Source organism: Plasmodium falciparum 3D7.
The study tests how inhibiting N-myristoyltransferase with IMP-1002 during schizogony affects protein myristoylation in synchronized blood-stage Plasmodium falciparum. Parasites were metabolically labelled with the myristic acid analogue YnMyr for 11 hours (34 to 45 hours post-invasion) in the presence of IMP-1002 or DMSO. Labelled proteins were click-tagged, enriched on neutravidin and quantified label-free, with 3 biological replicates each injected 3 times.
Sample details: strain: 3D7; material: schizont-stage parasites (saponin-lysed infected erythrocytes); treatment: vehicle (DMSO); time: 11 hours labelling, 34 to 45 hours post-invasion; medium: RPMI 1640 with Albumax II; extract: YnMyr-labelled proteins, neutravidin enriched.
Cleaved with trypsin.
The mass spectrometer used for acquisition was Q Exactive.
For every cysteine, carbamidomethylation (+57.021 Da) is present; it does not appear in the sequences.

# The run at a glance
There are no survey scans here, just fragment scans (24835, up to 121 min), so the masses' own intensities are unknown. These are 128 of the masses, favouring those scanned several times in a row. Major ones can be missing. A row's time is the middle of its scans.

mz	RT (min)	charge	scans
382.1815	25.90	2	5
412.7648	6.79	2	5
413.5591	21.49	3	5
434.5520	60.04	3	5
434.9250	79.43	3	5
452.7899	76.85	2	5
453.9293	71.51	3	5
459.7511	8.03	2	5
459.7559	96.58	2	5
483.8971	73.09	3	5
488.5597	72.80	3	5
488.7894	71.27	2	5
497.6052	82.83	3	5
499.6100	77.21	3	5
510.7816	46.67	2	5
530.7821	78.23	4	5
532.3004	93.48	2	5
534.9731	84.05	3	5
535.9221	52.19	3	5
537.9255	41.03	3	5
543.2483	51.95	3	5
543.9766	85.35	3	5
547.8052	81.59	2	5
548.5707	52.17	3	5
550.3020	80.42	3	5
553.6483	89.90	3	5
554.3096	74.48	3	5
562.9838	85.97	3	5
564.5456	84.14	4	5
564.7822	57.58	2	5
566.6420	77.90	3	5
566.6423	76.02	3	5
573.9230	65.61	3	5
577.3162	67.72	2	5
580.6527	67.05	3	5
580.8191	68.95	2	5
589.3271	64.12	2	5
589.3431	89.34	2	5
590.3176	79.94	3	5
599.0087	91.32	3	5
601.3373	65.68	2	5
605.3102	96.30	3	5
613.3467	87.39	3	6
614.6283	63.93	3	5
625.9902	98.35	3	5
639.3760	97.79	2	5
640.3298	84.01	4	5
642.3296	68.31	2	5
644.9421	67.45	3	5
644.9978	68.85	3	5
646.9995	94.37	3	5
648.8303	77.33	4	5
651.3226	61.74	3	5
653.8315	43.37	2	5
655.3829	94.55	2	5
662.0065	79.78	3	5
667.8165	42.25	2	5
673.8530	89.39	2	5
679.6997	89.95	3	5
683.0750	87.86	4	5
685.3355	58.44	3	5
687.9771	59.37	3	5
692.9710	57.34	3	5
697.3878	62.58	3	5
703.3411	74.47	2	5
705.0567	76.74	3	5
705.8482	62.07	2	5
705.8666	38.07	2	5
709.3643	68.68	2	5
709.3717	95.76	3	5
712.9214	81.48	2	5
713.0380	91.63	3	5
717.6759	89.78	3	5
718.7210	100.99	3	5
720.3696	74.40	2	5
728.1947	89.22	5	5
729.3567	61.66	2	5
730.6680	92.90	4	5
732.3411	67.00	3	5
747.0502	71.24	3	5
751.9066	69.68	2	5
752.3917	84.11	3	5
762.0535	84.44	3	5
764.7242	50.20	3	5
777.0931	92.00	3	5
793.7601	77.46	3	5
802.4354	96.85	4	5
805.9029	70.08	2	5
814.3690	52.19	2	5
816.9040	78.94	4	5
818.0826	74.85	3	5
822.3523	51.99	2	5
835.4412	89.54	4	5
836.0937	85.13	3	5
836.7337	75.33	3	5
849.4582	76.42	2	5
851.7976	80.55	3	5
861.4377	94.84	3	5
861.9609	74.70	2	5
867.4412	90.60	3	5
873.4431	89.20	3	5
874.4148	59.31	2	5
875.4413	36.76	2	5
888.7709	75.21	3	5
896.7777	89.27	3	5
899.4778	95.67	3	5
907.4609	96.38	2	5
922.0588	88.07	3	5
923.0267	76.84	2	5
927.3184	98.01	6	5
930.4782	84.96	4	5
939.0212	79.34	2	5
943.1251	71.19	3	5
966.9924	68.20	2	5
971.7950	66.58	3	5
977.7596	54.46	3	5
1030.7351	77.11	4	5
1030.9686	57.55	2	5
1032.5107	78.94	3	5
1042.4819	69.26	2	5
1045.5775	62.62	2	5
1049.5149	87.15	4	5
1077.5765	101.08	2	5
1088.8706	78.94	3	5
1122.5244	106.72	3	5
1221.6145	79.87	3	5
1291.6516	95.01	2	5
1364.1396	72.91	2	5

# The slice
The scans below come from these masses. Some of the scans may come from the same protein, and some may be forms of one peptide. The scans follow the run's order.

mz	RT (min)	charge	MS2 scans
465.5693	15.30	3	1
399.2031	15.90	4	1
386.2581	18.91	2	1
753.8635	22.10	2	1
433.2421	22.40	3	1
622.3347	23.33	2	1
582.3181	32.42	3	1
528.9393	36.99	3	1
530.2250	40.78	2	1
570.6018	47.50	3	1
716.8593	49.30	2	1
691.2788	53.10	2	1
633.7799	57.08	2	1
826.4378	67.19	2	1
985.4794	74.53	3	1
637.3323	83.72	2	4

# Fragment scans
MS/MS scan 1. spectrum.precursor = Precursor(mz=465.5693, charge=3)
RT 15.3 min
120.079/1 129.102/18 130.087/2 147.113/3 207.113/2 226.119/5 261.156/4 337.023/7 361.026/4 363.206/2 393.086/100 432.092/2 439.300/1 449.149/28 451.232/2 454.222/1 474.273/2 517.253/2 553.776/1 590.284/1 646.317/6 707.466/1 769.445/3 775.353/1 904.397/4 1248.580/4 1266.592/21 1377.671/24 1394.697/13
Fragment ions:
147.11: y1
261.16: y2
474.27: y4
646.32: y6
775.35: y7
904.40: y8
590.28: y10^2
1266.59: y11
363.21: b3
1248.58: b11
129.10: y1-H2O
130.09: y1-NH3
1394.70: prec
120.08: imm. F
Peptide call: KSFKEEGDNVNK (99%)
Source protein: Rhoptry protein (PF3D7_1229300, Q8I5C6)

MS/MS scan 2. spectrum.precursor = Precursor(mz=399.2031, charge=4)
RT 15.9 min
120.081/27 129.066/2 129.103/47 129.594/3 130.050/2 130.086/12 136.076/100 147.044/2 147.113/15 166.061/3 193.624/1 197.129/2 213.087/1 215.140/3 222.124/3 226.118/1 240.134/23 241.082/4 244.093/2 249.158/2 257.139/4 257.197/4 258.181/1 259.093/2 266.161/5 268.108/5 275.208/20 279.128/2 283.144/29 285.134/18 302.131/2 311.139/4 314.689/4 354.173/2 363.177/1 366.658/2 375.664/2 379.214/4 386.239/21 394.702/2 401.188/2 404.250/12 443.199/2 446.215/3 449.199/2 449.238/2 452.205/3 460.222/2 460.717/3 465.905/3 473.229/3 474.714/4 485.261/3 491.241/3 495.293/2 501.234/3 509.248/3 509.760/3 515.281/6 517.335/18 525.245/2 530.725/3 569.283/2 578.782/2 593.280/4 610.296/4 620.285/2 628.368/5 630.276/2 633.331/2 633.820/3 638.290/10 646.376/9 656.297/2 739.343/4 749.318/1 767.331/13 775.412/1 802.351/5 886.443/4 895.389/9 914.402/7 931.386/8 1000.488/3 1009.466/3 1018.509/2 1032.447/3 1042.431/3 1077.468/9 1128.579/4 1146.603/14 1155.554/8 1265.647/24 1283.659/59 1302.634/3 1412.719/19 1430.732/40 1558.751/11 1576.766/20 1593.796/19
Fragment ions:
147.11: y1
275.21: y2
404.25: y3
517.34: y4
646.38: y5
775.41: y6
1018.51: y8
509.76: y8^2
1146.60: y9
1283.66: y10
1430.73: y11
311.14: b2
474.71: b7^2
1077.47: b8
129.10: y1-H2O
130.09: y1-NH3
257.20: y2-H2O
258.18: y2-NH3
129.59: y2-NH3^2
386.24: y3-H2O
193.62: y3-H2O^2
628.37: y5-H2O
314.69: y5-H2O^2
1000.49: y8-H2O
1265.65: y10-H2O
633.33: y10-H2O^2
633.82: y10-NH3^2
1412.72: y11-H2O
802.35: b6-NH3
401.19: b6-H2O^2
931.39: b7-NH3
530.73: b8-NH3^2
283.14: a2
394.70: prec-H2O^4
1593.80: prec
241.08: internal EE-H2O
244.09: internal NE
257.14: internal FH-CO
259.09: internal EE
266.16: internal HK
285.13: internal FH
501.23: internal KNEE
509.25: internal HKNE
120.08: imm. F
136.08: imm. Y
Peptide call: YFHKNEEEIEKK (99%)
Source protein: Rhoptry protein (PF3D7_1229300, Q8I5C6)

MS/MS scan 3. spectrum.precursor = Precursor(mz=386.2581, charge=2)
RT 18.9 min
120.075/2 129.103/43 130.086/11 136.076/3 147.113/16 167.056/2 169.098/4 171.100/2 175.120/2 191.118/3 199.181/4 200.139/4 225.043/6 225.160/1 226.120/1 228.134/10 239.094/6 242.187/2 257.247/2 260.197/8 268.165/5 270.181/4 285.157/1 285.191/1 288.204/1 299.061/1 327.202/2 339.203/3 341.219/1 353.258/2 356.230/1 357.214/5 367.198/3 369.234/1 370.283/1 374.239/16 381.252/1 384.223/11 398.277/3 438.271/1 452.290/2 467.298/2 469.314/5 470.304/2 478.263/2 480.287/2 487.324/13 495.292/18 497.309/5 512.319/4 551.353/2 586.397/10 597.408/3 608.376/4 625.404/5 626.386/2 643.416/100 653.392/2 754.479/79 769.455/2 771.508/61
Fragment ions:
147.11: y1
260.20: y2
374.24: y3
487.32: y4
586.40: y5
643.42: y6
285.19: b3
398.28: b4
512.32: b5
625.40: b6
129.10: y1-H2O
130.09: y1-NH3
242.19: y2-H2O
356.23: y3-H2O
357.21: y3-NH3
469.31: y4-H2O
626.39: y6-NH3
169.10: b2-NH3
268.17: b3-NH3
381.25: b4-NH3
495.29: b5-NH3
608.38: b6-NH3
370.28: a4
597.41: a6
771.51: prec
200.14: internal IN-CO
228.13: internal IN
270.18: internal GVI
327.20: internal VIN
341.22: internal INL
384.22: internal GVIN
Peptide call: KGVINLK (99%)
Source protein: Rhoptry protein (PF3D7_1229300, Q8I5C6)

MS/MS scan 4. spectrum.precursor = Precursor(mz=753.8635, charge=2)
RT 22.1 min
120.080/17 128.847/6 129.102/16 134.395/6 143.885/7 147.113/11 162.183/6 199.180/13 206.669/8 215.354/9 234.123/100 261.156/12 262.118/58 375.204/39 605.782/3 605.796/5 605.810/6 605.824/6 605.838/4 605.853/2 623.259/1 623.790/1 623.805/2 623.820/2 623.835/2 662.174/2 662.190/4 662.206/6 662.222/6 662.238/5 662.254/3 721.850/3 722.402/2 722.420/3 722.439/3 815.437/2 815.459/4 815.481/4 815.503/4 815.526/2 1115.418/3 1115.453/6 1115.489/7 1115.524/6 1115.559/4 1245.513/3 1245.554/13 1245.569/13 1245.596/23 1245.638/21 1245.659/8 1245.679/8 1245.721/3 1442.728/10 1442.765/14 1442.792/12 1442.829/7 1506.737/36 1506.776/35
Fragment ions: -
Peptide call: not identified

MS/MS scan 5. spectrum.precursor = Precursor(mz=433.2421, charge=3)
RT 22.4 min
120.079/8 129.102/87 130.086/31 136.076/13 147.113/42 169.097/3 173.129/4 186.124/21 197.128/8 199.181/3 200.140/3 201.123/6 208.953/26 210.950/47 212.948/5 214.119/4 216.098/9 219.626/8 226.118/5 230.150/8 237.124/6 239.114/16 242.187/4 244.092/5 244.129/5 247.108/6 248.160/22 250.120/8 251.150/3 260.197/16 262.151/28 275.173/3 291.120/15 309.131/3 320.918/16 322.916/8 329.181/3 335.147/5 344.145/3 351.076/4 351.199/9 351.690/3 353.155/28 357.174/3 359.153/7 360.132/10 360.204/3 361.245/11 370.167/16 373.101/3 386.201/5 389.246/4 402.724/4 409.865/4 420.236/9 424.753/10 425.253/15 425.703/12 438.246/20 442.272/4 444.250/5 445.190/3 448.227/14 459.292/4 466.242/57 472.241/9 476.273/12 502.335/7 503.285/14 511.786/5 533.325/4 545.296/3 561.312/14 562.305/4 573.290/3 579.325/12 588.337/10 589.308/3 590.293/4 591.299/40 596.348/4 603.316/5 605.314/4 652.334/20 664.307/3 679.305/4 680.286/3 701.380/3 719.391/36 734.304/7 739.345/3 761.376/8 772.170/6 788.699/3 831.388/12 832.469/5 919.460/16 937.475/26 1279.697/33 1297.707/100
Fragment ions:
147.11: y1
248.16: y2
361.25: y3
476.27: y4
591.30: y5
719.39: y6
360.20: y6^2
239.11: b2
353.16: b3
466.24: b4
579.33: b5
937.48: b8
129.10: y1-H2O
130.09: y1-NH3
230.15: y2-H2O
573.29: y5-H2O
701.38: y6-H2O
351.20: y6-H2O^2
351.69: y6-NH3^2
335.15: b3-H2O
448.23: b4-H2O
561.31: b5-H2O
402.72: b7-H2O^2
919.46: b8-H2O
438.25: a4
1297.71: prec
329.18: internal TNI
344.15: internal DDI
445.19: internal DDIT
472.24: internal LKDD
Peptide call: HTNILKDDITK (99%)
Source protein: Rhoptry protein (PF3D7_1229300, Q8I5C6)

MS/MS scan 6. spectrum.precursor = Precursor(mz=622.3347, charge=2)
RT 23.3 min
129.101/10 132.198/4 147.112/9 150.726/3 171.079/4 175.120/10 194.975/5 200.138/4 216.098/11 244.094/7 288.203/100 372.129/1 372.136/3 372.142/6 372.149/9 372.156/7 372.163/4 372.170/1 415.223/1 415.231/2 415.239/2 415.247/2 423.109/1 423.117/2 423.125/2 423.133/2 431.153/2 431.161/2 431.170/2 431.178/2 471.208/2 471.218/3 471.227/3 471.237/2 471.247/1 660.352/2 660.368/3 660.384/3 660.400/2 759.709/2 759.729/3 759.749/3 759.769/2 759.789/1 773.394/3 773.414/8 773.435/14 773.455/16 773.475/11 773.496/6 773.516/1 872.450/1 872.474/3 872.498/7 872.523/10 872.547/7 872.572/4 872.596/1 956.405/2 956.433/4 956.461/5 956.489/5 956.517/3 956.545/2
Fragment ions:
175.12: y1
288.20: y2
660.37: y5
773.46: y6
872.52: y7
244.09: b2
372.15: b3
471.22: b4
956.46: b8
216.10: a2
Peptide call: NEQVIEKDIR (99%)
Source protein: Rhoptry protein (PF3D7_1229300, Q8I5C6)

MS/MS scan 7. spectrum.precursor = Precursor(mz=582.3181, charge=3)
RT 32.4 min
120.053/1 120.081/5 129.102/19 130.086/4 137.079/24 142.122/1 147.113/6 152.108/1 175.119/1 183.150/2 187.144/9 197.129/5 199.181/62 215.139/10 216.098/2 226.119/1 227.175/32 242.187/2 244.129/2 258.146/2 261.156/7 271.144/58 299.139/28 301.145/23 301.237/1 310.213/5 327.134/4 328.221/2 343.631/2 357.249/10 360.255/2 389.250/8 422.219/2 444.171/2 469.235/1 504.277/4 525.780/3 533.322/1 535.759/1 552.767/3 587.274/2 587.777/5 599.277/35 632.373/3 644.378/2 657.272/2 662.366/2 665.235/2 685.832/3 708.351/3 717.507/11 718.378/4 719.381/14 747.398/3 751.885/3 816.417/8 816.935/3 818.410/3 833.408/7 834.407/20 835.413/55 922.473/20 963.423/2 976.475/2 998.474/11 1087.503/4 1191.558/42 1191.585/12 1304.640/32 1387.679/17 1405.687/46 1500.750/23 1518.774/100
Fragment ions:
147.11: y1
261.16: y2
389.25: y3
504.28: y4
632.37: y5
747.40: y6
976.48: y8
552.77: y9^2
1191.56: y10
1304.64: y11
1405.69: y12
469.24: y12^3
1518.77: y13
227.18: b2
129.10: y1-H2O
130.09: y1-NH3
244.13: y2-NH3
1087.50: y9-NH3
587.27: y10-H2O^2
1387.68: y12-H2O
199.18: a2
187.14: internal LT-CO
197.13: internal LT-H2O
215.14: internal LT
216.10: internal SQ
310.21: internal LLT-H2O
328.22: internal LLT
Peptide call: LLLTLSQNDDKDKNK (99%)
Source protein: Rhoptry protein (PF3D7_1229300, Q8I5C6)

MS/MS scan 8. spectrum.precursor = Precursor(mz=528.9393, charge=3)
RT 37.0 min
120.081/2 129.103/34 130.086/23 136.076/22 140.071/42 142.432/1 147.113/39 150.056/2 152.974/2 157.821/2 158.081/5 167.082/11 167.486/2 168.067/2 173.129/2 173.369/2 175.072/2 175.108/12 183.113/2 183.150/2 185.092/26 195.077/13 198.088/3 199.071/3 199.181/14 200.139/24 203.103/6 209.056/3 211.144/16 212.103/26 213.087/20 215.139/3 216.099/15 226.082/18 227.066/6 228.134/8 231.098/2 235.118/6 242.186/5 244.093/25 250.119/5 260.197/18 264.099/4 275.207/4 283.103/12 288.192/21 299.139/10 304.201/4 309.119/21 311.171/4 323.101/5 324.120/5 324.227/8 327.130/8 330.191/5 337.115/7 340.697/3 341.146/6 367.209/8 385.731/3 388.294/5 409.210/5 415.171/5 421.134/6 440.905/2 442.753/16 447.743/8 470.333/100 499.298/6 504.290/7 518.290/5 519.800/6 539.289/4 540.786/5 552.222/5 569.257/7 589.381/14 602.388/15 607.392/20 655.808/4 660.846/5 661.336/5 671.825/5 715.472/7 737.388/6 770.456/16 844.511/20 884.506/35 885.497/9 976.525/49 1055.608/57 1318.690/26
Fragment ions:
147.11: y1
260.20: y2
470.33: y4
607.39: y5
304.20: y5^2
770.46: y6
385.73: y6^2
884.51: y7
442.75: y7^2
499.30: y8^2
231.10: b2
129.10: y1-H2O
130.09: y1-NH3
242.19: y2-H2O
213.09: b2-H2O
327.13: b3-H2O
203.10: a2
324.23: internal PLI
415.17: internal NYH
136.08: imm. Y
Peptide call: ETNENINYHPLIK (99%)
Source protein: Rhoptry protein (PF3D7_1229300, Q8I5C6)

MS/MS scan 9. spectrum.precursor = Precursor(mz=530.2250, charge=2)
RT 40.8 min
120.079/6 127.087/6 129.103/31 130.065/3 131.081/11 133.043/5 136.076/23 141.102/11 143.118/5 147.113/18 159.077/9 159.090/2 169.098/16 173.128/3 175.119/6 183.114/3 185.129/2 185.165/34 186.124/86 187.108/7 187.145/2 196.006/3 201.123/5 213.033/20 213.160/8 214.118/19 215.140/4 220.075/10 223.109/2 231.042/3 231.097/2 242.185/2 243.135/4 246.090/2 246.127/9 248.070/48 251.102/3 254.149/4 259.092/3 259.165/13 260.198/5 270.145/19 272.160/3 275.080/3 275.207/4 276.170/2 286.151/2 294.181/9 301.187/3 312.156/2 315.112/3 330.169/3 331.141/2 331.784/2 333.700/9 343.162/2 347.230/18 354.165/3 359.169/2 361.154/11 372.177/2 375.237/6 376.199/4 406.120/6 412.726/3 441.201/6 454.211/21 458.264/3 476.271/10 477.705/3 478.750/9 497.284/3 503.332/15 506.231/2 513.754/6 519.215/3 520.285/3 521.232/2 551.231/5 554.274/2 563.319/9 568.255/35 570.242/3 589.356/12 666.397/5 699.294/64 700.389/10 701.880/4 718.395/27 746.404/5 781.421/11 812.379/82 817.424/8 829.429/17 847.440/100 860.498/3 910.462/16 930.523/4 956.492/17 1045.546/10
Fragment ions:
147.11: y1
294.18: y2
454.21: y3
568.26: y4
699.29: y5
812.38: y6
248.07: b2
361.15: b3
129.10: y1-H2O
276.17: y2-H2O
551.23: y4-NH3
220.08: a2
406.12: internal MNC
120.08: imm. F
133.04: imm. C(cam)
Peptide call: SCLMNCFK (99%)
Source protein: Rhoptry protein (PF3D7_1229300, Q8I5C6)
Further peaks fit a co-eluting peptide: NVEELESLK, 2+, precursor 530.78. Ions: b2 214.12, y2 260.20, b3 343.16, y3 347.23, y4 476.27, y5 589.36, y6 718.40, y7 847.44

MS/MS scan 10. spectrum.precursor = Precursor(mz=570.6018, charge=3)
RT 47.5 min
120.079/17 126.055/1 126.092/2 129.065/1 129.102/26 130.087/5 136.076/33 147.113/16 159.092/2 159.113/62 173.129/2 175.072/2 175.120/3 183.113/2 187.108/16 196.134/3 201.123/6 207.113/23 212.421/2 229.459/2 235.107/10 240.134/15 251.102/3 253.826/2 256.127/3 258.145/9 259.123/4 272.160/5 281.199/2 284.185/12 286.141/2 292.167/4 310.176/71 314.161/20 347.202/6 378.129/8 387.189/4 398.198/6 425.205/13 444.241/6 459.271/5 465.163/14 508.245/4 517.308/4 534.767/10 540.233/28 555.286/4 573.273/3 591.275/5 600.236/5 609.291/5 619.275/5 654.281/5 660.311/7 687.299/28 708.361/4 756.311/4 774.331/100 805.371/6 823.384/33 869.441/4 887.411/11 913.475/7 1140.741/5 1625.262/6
Fragment ions:
147.11: y1
310.18: y2
425.21: y3
540.23: y4
687.30: y5
774.33: y6
887.41: y7
187.11: b2
444.24: b4
660.31: b6
823.38: b7
129.10: y1-H2O
130.09: y1-NH3
292.17: y2-H2O
756.31: y6-H2O
555.29: b5-H2O
805.37: b7-H2O
159.11: a2
173.13: internal LS-CO
183.11: internal LS-H2O
201.12: internal LS
207.11: internal SF-CO
235.11: internal SF
240.13: internal EK-H2O
251.10: internal SY
258.15: internal EK
378.13: internal FDD
387.19: internal EKE
465.16: internal SFDD
120.08: imm. F
136.08: imm. Y
Peptide call: SVEKESYLSFDDYK (99%)
Source protein: Rhoptry protein (PF3D7_1229300, Q8I5C6)

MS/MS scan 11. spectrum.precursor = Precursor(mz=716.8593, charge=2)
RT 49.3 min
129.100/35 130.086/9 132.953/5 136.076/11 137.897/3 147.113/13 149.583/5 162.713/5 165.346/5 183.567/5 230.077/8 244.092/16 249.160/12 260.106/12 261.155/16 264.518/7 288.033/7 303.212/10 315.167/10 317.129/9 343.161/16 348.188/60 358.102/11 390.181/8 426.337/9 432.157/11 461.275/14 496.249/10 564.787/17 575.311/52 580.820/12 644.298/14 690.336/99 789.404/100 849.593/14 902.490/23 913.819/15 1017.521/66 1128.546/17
Fragment ions:
147.11: y1
261.16: y2
348.19: y3
461.28: y4
575.31: y5
690.34: y6
789.40: y7
902.49: y8
1017.52: y9
644.30: b6
130.09: y1-NH3
1128.55: y10-NH3
564.79: y10-NH3^2
129.10: a2
230.08: internal N(deam)N
244.09: internal QD
260.11: internal MQ
315.17: internal NIS
317.13: internal GMQ
343.16: internal N(deam)NI
432.16: internal GMQD
Peptide call: VGMQDIVN(deam)NISNK (80%); alternatively VGMQDIVNN(deam)ISNK (20%)
Source protein: Rhoptry protein (PF3D7_1229300, Q8I5C6)

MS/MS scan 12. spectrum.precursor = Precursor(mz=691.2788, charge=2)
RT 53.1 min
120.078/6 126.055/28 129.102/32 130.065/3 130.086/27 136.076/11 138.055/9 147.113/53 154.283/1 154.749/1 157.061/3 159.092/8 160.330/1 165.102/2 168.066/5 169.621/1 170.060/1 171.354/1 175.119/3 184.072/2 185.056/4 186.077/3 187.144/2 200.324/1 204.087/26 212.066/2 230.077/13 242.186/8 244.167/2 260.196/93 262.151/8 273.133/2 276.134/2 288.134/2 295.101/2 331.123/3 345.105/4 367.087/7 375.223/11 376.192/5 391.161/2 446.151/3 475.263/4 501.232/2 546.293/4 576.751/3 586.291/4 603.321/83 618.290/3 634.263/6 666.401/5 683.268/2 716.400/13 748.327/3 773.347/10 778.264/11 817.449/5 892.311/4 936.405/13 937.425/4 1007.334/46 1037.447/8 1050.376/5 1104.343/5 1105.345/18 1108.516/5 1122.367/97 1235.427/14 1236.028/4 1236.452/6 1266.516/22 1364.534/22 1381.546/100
Fragment ions: -
Peptide call: unidentified

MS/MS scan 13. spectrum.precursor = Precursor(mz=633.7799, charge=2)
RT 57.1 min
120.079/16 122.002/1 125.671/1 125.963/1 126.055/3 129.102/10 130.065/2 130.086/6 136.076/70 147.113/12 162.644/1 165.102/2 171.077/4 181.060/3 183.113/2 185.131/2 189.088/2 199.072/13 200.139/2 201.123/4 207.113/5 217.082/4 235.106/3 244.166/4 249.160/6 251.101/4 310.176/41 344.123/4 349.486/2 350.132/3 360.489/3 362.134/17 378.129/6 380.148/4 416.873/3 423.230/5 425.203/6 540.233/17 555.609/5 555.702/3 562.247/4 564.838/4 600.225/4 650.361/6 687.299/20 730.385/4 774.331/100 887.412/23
Relative to scan 10, the neutral mass is about 443.24 Da lighter. Shared peaks include that scan's y1, y2, y3, y4, y5, y6 and y7. Shifted by that mass: that scan's b7 to 380.15 (b3 here).
Fragment ions:
147.11: y1
310.18: y2
425.20: y3
540.23: y4
687.30: y5
774.33: y6
887.41: y7
217.08: b2
380.15: b3
129.10: y1-H2O
130.09: y1-NH3
199.07: b2-H2O
362.13: b3-H2O
562.25: b5-H2O
189.09: a2
183.11: internal LS-H2O
201.12: internal LS
207.11: internal SF-CO
235.11: internal SF
251.10: internal SY
350.13: internal SFD
378.13: internal FDD
120.08: imm. F
136.08: imm. Y
Peptide call: ESYLSFDDYK (99%)
Source protein: Rhoptry protein (PF3D7_1229300, Q8I5C6)

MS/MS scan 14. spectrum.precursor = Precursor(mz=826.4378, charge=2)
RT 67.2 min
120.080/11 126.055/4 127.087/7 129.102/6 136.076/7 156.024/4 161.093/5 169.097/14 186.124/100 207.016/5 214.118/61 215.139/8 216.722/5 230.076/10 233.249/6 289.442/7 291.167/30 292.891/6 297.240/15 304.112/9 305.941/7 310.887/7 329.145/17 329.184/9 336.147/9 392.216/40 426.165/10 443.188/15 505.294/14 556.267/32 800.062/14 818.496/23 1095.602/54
Fragment ions:
291.17: y3
392.22: y4
505.29: y5
818.50: y8
1095.60: y10
214.12: b2
329.15: b3
443.19: b4
556.27: b5
129.10: y1-H2O
426.17: b4-NH3
186.12: a2
215.14: internal LT
230.08: internal DN
136.08: imm. Y
Peptide call: NVDNINYSLLLTSGK picked at isotope +1 (99%)
Source protein: Rhoptry protein (PF3D7_1229300, Q8I5C6)

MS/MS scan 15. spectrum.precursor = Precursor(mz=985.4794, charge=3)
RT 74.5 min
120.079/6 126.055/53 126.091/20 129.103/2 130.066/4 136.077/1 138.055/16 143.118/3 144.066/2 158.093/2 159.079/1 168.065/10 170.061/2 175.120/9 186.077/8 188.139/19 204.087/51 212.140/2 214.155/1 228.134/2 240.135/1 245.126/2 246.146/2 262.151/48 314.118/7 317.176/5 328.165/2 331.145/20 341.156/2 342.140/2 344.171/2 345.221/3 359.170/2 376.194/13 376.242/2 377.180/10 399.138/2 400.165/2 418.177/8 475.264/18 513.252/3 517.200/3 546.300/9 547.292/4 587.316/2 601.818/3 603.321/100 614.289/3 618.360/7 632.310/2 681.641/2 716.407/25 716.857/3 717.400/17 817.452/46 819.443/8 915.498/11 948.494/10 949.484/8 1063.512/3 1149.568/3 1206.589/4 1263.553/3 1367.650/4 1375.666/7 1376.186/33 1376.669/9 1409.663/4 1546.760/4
Fragment ions: -
Peptide call: not identified

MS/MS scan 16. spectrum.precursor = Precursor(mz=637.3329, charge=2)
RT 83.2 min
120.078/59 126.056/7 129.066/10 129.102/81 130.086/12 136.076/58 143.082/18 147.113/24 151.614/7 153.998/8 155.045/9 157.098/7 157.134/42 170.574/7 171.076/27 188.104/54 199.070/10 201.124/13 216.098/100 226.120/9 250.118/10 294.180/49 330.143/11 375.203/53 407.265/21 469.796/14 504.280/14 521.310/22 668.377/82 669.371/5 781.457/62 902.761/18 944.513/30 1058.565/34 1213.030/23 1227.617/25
Fragment ions:
147.11: y1
294.18: y2
407.27: y3
521.31: y4
668.38: y5
781.46: y6
944.51: y7
1058.57: y8
216.10: b2
330.14: b3
129.10: y1-H2O
130.09: y1-NH3
504.28: y4-NH3
199.07: b2-NH3
188.10: a2
375.20: internal LFN
120.08: imm. F
136.08: imm. Y
Peptide call: NTNYLFNLFK (99%)
Source protein: Rhoptry protein (PF3D7_1229300, Q8I5C6)

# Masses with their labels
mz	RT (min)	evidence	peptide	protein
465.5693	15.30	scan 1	KSFKEEGDNVNK	Rhoptry protein (Q8I5C6)
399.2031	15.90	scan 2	YFHKNEEEIEKK	Rhoptry protein (Q8I5C6)
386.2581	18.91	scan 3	KGVINLK	Rhoptry protein (Q8I5C6)
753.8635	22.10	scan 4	unlabelled	-
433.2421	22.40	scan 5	HTNILKDDITK	Rhoptry protein (Q8I5C6)
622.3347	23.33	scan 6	NEQVIEKDIR	Rhoptry protein (Q8I5C6)
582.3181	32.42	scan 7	LLLTLSQNDDKDKNK	Rhoptry protein (Q8I5C6)
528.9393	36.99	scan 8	ETNENINYHPLIK	Rhoptry protein (Q8I5C6)
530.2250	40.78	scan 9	SCLMNCFK	Rhoptry protein (Q8I5C6)
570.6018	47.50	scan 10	SVEKESYLSFDDYK	Rhoptry protein (Q8I5C6)
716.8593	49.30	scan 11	VGMQDIVN(deam)NISNK (site uncertain)	Rhoptry protein (Q8I5C6)
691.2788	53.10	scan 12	unlabelled	-
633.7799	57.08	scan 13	ESYLSFDDYK	Rhoptry protein (Q8I5C6)
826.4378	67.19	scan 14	NVDNINYSLLLTSGK picked at isotope +1	Rhoptry protein (Q8I5C6)
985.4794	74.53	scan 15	unlabelled	-
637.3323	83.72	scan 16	NTNYLFNLFK	Rhoptry protein (Q8I5C6)

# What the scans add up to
- Scans 1, 2, 3, 5, 6, 7, 8, 9, 10, 11, 13, 14 and 16: 13 peptides of Rhoptry protein (PF3D7_1229300, Q8I5C6). These scans cover residues 72-84, 129-138, 142-148, 161-193, 215-229, 368-379, 560-587, 590-597 and 605-618 of its 990 residues.